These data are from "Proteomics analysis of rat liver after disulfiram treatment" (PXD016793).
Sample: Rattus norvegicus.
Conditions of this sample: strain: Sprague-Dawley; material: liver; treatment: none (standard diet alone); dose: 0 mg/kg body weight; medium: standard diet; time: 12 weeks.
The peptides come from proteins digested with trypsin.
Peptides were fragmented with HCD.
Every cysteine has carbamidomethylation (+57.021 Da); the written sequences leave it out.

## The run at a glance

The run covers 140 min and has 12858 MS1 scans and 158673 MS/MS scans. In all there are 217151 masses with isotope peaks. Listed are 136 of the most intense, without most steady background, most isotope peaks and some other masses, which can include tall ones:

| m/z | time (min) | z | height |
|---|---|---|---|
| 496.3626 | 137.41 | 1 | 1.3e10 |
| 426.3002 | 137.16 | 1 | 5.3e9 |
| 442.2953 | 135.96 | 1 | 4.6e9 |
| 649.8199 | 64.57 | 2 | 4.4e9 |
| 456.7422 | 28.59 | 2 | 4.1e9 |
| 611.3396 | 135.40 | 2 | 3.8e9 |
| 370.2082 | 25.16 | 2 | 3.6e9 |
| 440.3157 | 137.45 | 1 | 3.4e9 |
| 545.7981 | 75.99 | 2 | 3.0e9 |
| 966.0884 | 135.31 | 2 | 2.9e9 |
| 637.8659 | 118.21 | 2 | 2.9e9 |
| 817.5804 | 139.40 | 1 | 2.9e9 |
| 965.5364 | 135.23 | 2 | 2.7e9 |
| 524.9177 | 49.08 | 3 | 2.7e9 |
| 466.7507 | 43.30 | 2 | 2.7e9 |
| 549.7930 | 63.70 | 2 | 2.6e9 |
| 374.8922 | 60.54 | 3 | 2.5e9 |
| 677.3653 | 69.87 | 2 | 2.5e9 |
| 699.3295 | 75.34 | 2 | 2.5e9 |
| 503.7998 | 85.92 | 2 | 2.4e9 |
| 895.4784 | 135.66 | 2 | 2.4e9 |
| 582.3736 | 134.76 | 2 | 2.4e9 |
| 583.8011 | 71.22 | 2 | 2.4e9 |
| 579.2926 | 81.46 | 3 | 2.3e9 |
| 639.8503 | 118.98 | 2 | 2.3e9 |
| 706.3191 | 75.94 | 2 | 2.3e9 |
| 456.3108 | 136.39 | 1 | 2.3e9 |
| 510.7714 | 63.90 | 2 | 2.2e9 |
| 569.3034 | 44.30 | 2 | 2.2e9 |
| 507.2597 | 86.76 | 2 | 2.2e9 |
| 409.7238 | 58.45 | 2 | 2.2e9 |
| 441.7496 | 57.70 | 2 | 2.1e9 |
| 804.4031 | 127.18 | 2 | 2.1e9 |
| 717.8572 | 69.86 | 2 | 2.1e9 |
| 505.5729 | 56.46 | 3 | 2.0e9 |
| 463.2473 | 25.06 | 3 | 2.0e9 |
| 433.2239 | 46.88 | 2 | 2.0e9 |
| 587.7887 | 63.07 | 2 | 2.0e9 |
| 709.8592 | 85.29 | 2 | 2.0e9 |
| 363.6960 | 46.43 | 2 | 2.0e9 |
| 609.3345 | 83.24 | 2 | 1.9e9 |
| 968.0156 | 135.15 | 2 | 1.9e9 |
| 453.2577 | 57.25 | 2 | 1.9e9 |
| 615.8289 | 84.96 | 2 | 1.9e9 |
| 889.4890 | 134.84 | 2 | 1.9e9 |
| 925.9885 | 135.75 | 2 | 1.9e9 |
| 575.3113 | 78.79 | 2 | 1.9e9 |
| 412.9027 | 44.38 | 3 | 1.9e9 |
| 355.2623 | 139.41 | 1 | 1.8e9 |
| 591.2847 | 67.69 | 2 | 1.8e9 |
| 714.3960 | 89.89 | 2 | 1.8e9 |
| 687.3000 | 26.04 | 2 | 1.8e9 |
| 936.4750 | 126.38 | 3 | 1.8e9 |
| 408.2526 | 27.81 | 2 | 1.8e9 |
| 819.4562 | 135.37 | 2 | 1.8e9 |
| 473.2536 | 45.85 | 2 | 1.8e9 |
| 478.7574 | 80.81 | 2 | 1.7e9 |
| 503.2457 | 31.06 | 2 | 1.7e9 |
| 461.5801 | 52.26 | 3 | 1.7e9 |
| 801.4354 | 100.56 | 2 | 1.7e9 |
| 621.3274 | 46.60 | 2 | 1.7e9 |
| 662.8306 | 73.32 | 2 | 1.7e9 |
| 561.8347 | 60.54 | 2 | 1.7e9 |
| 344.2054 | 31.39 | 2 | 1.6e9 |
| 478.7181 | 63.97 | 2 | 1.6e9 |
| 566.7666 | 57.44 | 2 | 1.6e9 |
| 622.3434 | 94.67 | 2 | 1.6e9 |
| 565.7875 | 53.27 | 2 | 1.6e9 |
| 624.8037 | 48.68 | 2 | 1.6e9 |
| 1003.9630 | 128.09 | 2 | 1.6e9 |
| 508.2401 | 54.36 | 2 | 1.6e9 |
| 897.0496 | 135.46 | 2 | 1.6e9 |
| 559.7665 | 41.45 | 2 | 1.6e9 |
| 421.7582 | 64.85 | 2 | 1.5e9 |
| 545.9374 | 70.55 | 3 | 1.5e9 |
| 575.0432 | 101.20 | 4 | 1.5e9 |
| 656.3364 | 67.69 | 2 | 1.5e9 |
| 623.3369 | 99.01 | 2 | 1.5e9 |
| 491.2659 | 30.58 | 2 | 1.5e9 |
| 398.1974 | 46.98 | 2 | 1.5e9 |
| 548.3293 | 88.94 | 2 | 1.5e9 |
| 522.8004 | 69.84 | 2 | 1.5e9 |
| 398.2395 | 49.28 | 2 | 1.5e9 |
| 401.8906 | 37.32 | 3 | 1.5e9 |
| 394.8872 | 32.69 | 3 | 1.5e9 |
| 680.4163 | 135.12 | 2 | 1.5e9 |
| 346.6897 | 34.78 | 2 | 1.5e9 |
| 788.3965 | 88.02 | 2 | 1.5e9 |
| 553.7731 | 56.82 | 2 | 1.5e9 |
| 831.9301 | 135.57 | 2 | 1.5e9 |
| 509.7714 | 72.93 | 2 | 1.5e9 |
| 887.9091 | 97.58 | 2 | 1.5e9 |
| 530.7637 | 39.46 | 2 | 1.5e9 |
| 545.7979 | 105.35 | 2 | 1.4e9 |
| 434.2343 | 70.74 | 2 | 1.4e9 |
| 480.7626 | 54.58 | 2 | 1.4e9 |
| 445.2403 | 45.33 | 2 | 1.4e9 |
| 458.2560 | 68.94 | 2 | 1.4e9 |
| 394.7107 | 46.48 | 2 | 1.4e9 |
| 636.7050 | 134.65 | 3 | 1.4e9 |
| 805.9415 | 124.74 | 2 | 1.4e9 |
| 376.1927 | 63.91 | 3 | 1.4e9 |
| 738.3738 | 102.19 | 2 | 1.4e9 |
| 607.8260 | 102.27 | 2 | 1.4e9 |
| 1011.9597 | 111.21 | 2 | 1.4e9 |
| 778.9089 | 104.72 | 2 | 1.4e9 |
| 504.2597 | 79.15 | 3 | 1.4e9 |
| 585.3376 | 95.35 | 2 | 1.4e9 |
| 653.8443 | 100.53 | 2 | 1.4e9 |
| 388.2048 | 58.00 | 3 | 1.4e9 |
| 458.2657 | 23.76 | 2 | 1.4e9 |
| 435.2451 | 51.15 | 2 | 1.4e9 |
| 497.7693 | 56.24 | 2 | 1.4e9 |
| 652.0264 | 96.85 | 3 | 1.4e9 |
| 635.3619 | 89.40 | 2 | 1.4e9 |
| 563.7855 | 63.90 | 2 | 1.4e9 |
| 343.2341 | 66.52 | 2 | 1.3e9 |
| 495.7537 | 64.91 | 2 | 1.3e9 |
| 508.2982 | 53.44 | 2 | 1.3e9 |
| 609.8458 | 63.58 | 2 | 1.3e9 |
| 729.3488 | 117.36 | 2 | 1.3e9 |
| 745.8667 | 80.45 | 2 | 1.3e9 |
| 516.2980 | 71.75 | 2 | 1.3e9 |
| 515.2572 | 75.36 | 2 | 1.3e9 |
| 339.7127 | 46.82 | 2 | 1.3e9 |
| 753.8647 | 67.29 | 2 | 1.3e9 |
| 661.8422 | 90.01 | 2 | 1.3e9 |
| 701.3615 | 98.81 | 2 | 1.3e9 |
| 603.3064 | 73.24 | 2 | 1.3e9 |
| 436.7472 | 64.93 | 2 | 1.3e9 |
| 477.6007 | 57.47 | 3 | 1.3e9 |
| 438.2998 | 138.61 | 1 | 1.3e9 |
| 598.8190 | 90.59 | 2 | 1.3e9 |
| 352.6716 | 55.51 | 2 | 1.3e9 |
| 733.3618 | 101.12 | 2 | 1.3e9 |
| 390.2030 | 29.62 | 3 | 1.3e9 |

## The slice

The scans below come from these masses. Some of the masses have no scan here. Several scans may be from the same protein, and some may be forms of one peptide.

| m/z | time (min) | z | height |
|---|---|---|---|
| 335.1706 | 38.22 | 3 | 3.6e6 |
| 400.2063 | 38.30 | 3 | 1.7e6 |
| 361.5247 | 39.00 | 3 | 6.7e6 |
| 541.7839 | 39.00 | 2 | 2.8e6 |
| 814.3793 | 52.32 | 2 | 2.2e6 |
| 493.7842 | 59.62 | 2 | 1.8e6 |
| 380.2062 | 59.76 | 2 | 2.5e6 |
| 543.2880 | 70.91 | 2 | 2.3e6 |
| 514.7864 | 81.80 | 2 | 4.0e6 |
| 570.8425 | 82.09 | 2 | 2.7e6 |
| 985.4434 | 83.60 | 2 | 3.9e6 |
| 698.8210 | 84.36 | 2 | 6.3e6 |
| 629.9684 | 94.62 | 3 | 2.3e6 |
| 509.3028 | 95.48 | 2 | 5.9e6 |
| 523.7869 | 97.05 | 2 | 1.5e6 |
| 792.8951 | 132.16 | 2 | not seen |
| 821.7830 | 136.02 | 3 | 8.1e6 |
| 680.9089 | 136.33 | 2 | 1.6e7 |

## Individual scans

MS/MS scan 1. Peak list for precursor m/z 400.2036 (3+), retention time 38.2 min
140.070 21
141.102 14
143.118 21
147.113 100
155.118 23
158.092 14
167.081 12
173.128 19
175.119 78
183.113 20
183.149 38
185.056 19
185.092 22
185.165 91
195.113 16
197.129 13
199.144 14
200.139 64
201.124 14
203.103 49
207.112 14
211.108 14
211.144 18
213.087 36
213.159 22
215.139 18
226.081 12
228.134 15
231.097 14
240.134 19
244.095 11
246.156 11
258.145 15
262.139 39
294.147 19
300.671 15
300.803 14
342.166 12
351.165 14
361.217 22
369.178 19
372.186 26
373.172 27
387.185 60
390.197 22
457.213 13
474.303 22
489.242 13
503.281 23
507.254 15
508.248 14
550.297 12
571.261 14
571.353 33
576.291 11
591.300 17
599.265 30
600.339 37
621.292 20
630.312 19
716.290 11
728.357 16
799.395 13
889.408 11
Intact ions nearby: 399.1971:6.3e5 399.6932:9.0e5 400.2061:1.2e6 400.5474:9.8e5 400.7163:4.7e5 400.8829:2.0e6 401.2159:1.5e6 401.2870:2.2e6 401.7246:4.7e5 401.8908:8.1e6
Peptide candidates:
* KEEPDPLQDK | confident
Source protein: Protein FAM210A (Fam210a, Q5XIJ4)
What each peak is: 147.11 -> y1, 262.14 -> y2, 390.20 -> y3, 503.28 -> y4, 600.34 -> y5, 300.67 -> y5^2, 258.15 -> b2, 387.19 -> b3, 599.27 -> b5, 372.19 -> y3-H2O, 373.17 -> y3-NH3, 240.13 -> b2-H2O, 369.18 -> b3-H2O, 185.09 -> b3-H2O^2

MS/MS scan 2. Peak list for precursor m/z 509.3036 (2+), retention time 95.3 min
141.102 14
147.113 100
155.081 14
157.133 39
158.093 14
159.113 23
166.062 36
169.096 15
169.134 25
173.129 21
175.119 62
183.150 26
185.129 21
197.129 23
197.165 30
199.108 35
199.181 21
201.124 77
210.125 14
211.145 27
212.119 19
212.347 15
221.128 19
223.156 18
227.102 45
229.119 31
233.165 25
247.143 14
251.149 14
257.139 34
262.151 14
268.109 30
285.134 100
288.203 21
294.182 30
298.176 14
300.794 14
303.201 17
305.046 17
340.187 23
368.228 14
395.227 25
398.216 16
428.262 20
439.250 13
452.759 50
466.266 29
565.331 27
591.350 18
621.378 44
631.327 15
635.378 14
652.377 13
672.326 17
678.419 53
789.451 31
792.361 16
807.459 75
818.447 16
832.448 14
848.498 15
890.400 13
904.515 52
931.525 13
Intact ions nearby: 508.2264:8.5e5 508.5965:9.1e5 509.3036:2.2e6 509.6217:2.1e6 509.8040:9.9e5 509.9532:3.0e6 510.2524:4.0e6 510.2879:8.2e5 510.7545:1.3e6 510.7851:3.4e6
Peptide candidates:
* LPELVYGVK | confident
Source protein: Immunity-related GTPase family M protein (Irgm, Q6AYC2)
What each peak is: 147.11 -> y1, 303.20 -> y3, 466.27 -> y4, 565.33 -> y5, 678.42 -> y6, 807.46 -> y7, 904.52 -> y8, 452.76 -> y8^2, 211.15 -> b2, 340.19 -> b3, 789.45 -> y7-H2O, 395.23 -> y7-H2O^2, 183.15 -> a2

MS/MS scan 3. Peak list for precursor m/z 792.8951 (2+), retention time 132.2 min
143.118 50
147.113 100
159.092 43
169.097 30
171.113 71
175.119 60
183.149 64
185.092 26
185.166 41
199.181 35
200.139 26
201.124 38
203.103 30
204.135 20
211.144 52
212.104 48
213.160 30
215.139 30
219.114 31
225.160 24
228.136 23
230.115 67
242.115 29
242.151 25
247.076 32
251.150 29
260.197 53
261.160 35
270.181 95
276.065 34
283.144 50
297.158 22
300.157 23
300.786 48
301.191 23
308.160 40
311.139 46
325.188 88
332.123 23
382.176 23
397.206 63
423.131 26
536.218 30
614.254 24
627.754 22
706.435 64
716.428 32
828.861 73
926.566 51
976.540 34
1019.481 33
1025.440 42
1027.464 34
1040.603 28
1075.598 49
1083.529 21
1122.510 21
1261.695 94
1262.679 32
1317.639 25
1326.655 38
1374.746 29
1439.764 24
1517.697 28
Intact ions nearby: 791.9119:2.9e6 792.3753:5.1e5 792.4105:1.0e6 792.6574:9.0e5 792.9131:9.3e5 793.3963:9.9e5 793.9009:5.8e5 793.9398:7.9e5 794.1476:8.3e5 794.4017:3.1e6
Peptide candidates: no peptide assigned

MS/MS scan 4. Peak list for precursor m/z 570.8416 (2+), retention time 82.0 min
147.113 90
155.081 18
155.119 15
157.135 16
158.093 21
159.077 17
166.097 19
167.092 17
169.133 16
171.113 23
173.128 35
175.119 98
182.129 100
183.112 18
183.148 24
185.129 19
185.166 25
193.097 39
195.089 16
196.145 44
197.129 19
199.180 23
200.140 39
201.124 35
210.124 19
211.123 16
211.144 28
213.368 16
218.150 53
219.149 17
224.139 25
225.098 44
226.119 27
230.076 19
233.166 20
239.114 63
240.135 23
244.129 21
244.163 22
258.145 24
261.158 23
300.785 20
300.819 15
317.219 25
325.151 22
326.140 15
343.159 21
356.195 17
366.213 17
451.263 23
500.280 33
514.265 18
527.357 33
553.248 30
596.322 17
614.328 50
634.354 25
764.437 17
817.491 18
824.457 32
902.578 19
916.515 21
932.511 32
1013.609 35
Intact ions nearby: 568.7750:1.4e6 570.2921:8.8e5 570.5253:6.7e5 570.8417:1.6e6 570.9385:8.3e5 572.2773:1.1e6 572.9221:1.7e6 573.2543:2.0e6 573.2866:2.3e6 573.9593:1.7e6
Peptide candidates:
* HTVLYPLVAK | confident
Source protein: AH receptor-interacting protein (Aip, Q5FWY5)
What each peak is: 147.11 -> y1, 218.15 -> y2, 317.22 -> y3, 527.36 -> y5, 902.58 -> y8, 239.11 -> b2, 451.26 -> b4, 614.33 -> b5, 356.20 -> b6^2, 824.46 -> b7, 200.14 -> y2-H2O, 201.12 -> y2-NH3, 596.32 -> b5-H2O, 211.12 -> a2

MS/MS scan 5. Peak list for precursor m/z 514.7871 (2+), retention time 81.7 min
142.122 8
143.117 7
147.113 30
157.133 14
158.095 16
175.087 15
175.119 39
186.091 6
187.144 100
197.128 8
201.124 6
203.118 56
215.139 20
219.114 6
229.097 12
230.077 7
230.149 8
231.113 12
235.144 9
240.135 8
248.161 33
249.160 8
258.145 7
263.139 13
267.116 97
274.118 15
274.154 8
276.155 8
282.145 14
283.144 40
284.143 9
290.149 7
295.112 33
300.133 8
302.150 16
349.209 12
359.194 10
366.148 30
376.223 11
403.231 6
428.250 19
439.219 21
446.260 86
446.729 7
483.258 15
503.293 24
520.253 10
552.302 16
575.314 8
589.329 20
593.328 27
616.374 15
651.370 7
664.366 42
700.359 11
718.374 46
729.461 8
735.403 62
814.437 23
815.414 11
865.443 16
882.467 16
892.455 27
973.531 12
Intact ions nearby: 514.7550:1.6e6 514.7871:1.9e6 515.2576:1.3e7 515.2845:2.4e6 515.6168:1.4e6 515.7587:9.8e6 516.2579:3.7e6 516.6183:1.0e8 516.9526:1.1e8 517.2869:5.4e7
Peptide candidates:
* TLYVIYEK | confident
Source protein: Immunity-related GTPase family M protein (Irgm, Q6AYC2)
What each peak is: 147.11 -> y1, 276.16 -> y2, 439.22 -> y3, 552.30 -> y4, 651.37 -> y5, 814.44 -> y6, 215.14 -> b2, 882.47 -> b7, 258.15 -> y2-H2O, 197.13 -> b2-H2O, 735.40 -> b6-H2O, 187.14 -> a2, 376.22 -> internal LYV
Probable co-eluting peptide: M[Oxidation]FAAFPTTK, charge 2, m/z 515.26; its peaks: 248.16 -> y2, 295.11 -> b2, 349.21 -> y3, 366.15 -> b3, 446.26 -> y4, 593.33 -> y5, 664.37 -> y6

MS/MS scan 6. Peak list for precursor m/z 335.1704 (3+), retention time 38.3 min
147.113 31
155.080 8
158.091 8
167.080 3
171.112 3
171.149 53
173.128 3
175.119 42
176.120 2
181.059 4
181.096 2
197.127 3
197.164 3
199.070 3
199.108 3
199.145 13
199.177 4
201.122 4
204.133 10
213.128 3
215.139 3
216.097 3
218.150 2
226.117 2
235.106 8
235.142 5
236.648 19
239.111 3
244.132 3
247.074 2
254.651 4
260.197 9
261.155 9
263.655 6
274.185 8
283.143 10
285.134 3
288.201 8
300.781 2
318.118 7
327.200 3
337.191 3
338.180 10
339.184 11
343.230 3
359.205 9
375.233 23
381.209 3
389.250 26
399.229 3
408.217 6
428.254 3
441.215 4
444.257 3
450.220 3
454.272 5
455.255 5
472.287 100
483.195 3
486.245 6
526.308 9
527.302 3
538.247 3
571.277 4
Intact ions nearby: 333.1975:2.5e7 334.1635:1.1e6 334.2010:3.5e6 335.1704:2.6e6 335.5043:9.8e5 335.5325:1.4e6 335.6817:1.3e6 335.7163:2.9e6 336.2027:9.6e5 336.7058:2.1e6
Peptide candidates:
* SQDFHTLR | confident
Source protein: Immunity-related GTPase family M protein (Irgm, Q6AYC2)
What each peak is: 175.12 -> y1, 288.20 -> y2, 389.25 -> y3, 526.31 -> y4, 263.66 -> y4^2, 337.19 -> y5^2, 216.10 -> b2, 158.09 -> y1-NH3, 254.65 -> y4-H2O^2, 450.22 -> y7-NH3^2, 199.07 -> b2-NH3

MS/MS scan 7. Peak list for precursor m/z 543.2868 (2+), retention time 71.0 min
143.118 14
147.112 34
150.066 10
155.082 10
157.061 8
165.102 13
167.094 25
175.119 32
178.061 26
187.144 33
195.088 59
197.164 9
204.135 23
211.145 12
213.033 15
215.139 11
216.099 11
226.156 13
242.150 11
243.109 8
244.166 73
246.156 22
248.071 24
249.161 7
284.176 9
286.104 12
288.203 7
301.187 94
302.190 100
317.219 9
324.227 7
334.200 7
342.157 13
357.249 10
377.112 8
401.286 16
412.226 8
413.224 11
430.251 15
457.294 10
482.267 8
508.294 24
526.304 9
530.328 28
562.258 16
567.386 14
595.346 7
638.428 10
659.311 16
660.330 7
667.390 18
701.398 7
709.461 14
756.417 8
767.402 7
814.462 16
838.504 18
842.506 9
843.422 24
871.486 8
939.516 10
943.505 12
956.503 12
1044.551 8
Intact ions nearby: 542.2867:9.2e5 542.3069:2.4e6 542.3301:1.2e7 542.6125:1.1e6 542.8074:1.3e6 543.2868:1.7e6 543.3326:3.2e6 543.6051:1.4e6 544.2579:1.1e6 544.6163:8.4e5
Peptide candidates:
* SCEAAPLLPK | confident
Source protein: Immunity-related GTPase family M protein (Irgm, Q6AYC2)
What each peak is: 147.11 -> y1, 244.17 -> y2, 357.25 -> y3, 567.39 -> y5, 638.43 -> y6, 709.46 -> y7, 838.50 -> y8, 248.07 -> b2, 377.11 -> b3, 226.16 -> y2-H2O
Probable co-eluting peptide: GHFQNTEFHELIR, charge 3, m/z 543.27; its peaks: 175.12 -> y1, 195.09 -> b2, 288.20 -> y2, 342.16 -> b3, 401.29 -> y3, 530.33 -> y4, 667.39 -> y5, 814.46 -> y6, 943.51 -> y7, 1044.55 -> y8

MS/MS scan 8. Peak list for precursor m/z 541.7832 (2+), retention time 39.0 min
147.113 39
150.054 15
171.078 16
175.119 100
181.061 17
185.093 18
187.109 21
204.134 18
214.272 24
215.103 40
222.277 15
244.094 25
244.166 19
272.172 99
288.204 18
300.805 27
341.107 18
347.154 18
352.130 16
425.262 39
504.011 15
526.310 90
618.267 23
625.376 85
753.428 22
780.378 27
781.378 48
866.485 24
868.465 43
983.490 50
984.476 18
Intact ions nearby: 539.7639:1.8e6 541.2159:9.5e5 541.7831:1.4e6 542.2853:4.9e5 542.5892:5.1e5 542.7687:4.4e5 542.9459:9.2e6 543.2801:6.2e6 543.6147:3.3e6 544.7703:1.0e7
Peptide candidates:
* VDDQVTHIR | confident
Source protein: Tyrosine-protein phosphatase non-receptor type 6 (Ptpn6, P81718)
What each peak is: 175.12 -> y1, 288.20 -> y2, 425.26 -> y3, 526.31 -> y4, 625.38 -> y5, 868.47 -> y7, 983.49 -> y8, 215.10 -> b2, 187.11 -> a2, 244.09 -> internal DQ

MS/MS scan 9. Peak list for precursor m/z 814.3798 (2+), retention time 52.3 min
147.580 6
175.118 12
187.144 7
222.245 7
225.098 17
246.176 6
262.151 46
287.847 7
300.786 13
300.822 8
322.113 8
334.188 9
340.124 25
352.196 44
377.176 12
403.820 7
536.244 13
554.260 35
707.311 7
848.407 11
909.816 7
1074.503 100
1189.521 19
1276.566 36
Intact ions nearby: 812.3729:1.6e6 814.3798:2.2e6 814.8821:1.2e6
Peptide candidates:
* TLHSDPEGSVIDDSR | confident
Source protein: AH receptor-interacting protein (Aip, Q5FWY5)
What each peak is: 175.12 -> y1, 262.15 -> y2, 377.18 -> y3, 848.41 -> y8, 1074.50 -> y10, 1189.52 -> y11, 1276.57 -> y12, 707.31 -> y13^2, 352.20 -> b3, 554.26 -> b5, 334.19 -> b3-H2O, 536.24 -> b5-H2O, 187.14 -> a2, 225.10 -> internal HS, 322.11 -> internal HSD-H2O, 340.12 -> internal HSD

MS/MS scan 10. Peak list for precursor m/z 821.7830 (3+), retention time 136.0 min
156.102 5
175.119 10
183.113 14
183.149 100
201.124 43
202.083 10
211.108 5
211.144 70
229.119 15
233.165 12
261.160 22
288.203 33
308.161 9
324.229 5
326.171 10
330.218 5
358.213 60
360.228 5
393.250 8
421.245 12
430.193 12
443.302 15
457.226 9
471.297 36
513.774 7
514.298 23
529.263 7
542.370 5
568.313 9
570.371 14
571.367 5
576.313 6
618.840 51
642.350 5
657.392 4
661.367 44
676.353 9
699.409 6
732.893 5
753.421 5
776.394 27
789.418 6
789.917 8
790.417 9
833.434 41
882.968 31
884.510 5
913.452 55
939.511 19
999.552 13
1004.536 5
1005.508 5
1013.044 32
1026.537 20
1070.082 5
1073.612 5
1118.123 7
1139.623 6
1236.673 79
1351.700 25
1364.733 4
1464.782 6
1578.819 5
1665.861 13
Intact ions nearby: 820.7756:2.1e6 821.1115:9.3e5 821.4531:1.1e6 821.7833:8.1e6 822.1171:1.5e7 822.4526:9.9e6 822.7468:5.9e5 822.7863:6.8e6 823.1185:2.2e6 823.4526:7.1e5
Peptide candidates:
* EVPIFLVSNLDPLLHDFPELR | confident
Source protein: Immunity-related GTPase family M protein (Irgm, Q6AYC2)
What each peak is: 175.12 -> y1, 288.20 -> y2, 514.30 -> y4, 661.37 -> y5, 776.39 -> y6, 913.45 -> y7, 457.23 -> y7^2, 1026.54 -> y8, 513.77 -> y8^2, 1139.62 -> y9, 1236.67 -> y10, 618.84 -> y10^2, 1351.70 -> y11, 676.35 -> y11^2, 1464.78 -> y12, 732.89 -> y12^2, 1578.82 -> y13, 789.92 -> y13^2, 1665.86 -> y14, 833.43 -> y14^2, 882.97 -> y15^2, 939.51 -> y16^2, 1013.04 -> y17^2, 1118.12 -> y19^2, 229.12 -> b2, 326.17 -> b3, 699.41 -> b6, 999.55 -> b9, 1004.54 -> y17-NH3^2, 211.11 -> b2-H2O, 308.16 -> b3-H2O, 421.25 -> b4-H2O, 568.31 -> b5-H2O, 201.12 -> a2, 183.15 -> internal PI-CO, 202.08 -> internal SN, 211.14 -> internal PI, 233.17 -> internal IF-CO, 261.16 -> internal IF, 324.23 -> internal PLL, 358.21 -> internal PIF, 360.23 -> internal FLV, 430.19 -> internal SNLD, 471.30 -> internal PIFL, 576.31 -> internal PLLHD, 790.42 -> y13^2 iso1

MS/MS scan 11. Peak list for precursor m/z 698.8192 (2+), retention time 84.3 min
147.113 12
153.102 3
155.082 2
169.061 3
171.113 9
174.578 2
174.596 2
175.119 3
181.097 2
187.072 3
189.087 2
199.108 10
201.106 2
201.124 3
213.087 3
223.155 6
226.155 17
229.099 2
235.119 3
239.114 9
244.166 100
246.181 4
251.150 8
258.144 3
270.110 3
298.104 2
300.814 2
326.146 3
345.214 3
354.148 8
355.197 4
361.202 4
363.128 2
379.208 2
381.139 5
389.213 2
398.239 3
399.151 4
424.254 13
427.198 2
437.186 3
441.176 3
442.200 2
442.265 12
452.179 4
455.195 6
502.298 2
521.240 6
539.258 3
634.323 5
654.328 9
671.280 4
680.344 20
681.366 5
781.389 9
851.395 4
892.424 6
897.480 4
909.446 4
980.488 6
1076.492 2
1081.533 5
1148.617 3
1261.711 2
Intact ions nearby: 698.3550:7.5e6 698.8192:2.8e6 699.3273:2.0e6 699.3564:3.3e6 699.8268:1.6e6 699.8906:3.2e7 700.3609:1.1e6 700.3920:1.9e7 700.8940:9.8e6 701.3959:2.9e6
Peptide candidates:
* EGETAQFLCDVK | probable
Source protein: AH receptor-interacting protein (Aip, Q5FWY5)
What each peak is: 147.11 -> y1, 246.18 -> y2, 361.20 -> y3, 521.24 -> y4, 634.32 -> y5, 781.39 -> y6, 909.45 -> y7, 980.49 -> y8, 1081.53 -> y9, 187.07 -> b2, 892.42 -> y7-NH3, 169.06 -> b2-H2O, 298.10 -> b3-H2O, 399.15 -> b4-H2O

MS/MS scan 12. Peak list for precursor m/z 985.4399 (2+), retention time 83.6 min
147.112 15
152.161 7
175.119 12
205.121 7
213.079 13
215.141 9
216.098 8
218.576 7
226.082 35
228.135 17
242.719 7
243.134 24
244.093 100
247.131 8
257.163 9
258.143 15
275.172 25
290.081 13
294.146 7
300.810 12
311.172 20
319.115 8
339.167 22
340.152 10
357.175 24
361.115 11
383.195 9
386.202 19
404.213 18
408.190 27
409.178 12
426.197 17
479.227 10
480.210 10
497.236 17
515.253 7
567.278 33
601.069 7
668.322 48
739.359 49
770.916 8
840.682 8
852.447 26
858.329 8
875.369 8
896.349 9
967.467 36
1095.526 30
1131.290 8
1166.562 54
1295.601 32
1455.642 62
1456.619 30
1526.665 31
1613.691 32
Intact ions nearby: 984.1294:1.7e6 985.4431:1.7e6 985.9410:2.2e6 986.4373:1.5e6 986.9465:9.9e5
Peptide candidates:
* ENLSACEAQDLATYEQK | confident
Source protein: Small ribosomal subunit protein mS27 (Mrps27, D4A3E8)
What each peak is: 147.11 -> y1, 275.17 -> y2, 404.21 -> y3, 567.28 -> y4, 668.32 -> y5, 739.36 -> y6, 852.45 -> y7, 967.47 -> y8, 1095.53 -> y9, 1166.56 -> y10, 1295.60 -> y11, 1455.64 -> y12, 1526.67 -> y13, 1613.69 -> y14, 244.09 -> b2, 357.18 -> b3, 515.25 -> b5, 875.37 -> b8, 258.14 -> y2-NH3, 386.20 -> y3-H2O, 226.08 -> b2-H2O, 339.17 -> b3-H2O, 340.15 -> b3-NH3, 426.20 -> b4-H2O, 497.24 -> b5-H2O, 858.33 -> b8-NH3, 216.10 -> a2, 228.14 -> internal NL, 290.08 -> internal CE, 361.12 -> internal ACE

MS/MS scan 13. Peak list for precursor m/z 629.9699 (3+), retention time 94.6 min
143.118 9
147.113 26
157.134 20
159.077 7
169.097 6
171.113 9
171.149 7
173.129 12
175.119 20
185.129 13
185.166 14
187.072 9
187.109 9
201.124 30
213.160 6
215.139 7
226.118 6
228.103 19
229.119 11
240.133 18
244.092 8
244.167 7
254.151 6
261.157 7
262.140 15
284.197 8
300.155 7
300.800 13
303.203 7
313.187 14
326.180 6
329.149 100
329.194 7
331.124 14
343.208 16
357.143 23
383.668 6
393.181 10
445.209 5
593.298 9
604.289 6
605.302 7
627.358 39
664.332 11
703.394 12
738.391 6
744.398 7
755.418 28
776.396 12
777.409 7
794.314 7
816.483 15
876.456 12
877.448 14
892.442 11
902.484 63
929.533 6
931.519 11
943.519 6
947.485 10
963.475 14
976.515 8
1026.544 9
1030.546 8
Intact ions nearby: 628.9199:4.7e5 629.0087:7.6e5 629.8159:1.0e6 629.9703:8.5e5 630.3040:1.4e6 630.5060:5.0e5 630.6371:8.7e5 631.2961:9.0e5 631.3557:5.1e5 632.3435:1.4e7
Peptide candidates:
* EKEQCHLADLASLMDK | probable
Source protein: Small ribosomal subunit protein mS27 (Mrps27, D4A3E8)
What each peak is: 147.11 -> y1, 262.14 -> y2, 393.18 -> y3, 593.30 -> y5, 664.33 -> y6, 777.41 -> y7, 892.44 -> y8, 963.48 -> y9, 240.13 -> b2-H2O, 794.31 -> b6-H2O

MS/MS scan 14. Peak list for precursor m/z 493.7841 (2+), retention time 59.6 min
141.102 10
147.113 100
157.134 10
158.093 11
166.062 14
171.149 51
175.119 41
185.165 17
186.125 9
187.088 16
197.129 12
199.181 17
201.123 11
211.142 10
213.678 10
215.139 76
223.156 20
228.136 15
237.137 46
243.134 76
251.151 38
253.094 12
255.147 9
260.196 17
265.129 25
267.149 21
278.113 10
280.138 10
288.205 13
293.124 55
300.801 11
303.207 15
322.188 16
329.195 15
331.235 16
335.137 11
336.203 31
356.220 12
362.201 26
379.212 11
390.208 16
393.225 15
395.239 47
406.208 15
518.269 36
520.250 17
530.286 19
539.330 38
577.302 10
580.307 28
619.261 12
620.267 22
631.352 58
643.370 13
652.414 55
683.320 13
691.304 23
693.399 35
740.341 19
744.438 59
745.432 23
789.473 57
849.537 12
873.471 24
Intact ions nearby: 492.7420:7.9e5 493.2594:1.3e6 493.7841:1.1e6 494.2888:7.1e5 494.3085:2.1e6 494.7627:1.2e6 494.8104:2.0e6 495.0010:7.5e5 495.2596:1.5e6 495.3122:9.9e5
Peptide candidates:
* LEIIQSQR | confident
Source protein: Tyrosine-protein phosphatase non-receptor type 6 (Ptpn6, P81718)
What each peak is: 175.12 -> y1, 390.21 -> y3, 518.27 -> y4, 631.35 -> y5, 744.44 -> y6, 873.47 -> y7, 243.13 -> b2, 356.22 -> b3, 158.09 -> y1-NH3, 215.14 -> a2

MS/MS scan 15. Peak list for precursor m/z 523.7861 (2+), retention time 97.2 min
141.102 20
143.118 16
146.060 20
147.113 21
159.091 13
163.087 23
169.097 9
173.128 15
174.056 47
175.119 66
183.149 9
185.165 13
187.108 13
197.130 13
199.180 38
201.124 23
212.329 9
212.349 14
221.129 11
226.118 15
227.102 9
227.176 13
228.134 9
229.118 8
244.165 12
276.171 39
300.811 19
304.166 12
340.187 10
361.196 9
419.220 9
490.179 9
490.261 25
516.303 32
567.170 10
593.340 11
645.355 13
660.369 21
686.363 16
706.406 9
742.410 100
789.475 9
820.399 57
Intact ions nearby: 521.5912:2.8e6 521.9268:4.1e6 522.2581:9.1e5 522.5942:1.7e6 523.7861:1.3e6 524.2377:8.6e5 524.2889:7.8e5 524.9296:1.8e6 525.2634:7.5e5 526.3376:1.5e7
Peptide candidates: none found

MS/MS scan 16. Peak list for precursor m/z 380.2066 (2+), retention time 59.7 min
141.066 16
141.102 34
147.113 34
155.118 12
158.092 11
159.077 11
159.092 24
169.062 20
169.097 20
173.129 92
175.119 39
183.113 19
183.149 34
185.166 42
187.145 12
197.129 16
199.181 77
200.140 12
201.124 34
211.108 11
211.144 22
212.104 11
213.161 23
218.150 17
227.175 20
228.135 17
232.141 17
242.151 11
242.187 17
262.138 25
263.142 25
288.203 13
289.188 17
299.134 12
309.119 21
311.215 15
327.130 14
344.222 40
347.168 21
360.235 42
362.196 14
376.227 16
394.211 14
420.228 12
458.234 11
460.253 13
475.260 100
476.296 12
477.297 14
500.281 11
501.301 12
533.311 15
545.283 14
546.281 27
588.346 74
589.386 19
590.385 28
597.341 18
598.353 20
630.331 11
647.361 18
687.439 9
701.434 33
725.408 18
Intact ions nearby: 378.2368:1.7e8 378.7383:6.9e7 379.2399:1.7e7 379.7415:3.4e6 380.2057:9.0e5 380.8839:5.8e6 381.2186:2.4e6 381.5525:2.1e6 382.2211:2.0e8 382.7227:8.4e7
Peptide candidates: no peptide assigned

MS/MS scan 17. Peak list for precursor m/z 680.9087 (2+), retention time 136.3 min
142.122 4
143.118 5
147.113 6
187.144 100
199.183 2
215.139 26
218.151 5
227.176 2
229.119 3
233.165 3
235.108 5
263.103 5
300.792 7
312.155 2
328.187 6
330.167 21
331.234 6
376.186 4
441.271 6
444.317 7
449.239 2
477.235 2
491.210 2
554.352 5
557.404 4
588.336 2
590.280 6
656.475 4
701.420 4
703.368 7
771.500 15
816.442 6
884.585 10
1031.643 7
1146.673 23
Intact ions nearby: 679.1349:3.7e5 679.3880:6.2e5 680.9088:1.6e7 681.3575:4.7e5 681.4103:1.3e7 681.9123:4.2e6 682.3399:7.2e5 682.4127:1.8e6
Peptide candidates:
* TLDFIDVLLLAK | confident
Source protein: Cytochrome P450 4F5 (Cyp4f5, P51870) (or a close relative)
What each peak is: 147.11 -> y1, 218.15 -> y2, 331.23 -> y3, 444.32 -> y4, 557.40 -> y5, 656.48 -> y6, 771.50 -> y7, 884.59 -> y8, 1031.64 -> y9, 1146.67 -> y10, 215.14 -> b2, 330.17 -> b3, 477.24 -> b4, 312.16 -> b3-H2O, 187.14 -> a2, 449.24 -> a4, 199.18 -> internal LL-CO, 227.18 -> internal LL, 229.12 -> internal LD, 235.11 -> internal DF-CO, 263.10 -> internal DF, 328.19 -> internal IDV, 376.19 -> internal LDF, 441.27 -> internal IDVL

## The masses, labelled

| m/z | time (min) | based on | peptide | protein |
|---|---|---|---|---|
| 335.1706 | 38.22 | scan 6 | SQDFHTLR | Irgm |
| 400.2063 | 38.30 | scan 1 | KEEPDPLQDK | Fam210a |
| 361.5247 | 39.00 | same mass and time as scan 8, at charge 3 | VDDQVTHIR | Ptpn6 |
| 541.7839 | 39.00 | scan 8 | VDDQVTHIR | Ptpn6 |
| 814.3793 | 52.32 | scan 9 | TLHSDPEGSVIDDSR | Aip |
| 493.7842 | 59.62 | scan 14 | LEIIQSQR | Ptpn6 |
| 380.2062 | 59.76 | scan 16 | unlabelled | - |
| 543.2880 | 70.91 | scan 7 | SCEAAPLLPK | Irgm |
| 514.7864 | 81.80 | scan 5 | TLYVIYEK | Irgm |
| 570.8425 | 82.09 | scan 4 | HTVLYPLVAK | Aip |
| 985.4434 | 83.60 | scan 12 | ENLSACEAQDLATYEQK | Mrps27 |
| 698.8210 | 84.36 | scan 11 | EGETAQFLCDVK | Aip |
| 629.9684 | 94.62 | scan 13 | EKEQCHLADLASLMDK | Mrps27 |
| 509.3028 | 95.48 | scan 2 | LPELVYGVK | Irgm |
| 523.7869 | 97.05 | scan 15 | unlabelled | - |
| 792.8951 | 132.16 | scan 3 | unlabelled | - |
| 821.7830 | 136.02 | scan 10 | EVPIFLVSNLDPLLHDFPELR | Irgm |
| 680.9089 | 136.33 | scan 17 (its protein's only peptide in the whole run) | TLDFIDVLLLAK | Cyp4f5 (or a close relative) (rests on one peptide) |

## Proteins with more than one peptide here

- Scans 2, 5, 6, 7 and 10: 5 peptides of Immunity-related GTPase family M protein (Irgm, Q6AYC2). These scans cover residues 7-16, 60-68, 227-247, 265-272 and 340-347 of its 411 residues.
- Scans 4, 9 and 11: 3 peptides of AH receptor-interacting protein (Aip, Q5FWY5). These scans cover residues 40-54 and 82-103 of its 330 residues.
- Scans 8 and 14: 2 peptides of Tyrosine-protein phosphatase non-receptor type 6 (Ptpn6, P81718). These scans cover residues 47-55 and 525-532 of its 613 residues.
- Scans 12 and 13: 2 peptides of Small ribosomal subunit protein mS27 (Mrps27, D4A3E8). These scans cover residues 44-59 and 363-379 of its 415 residues.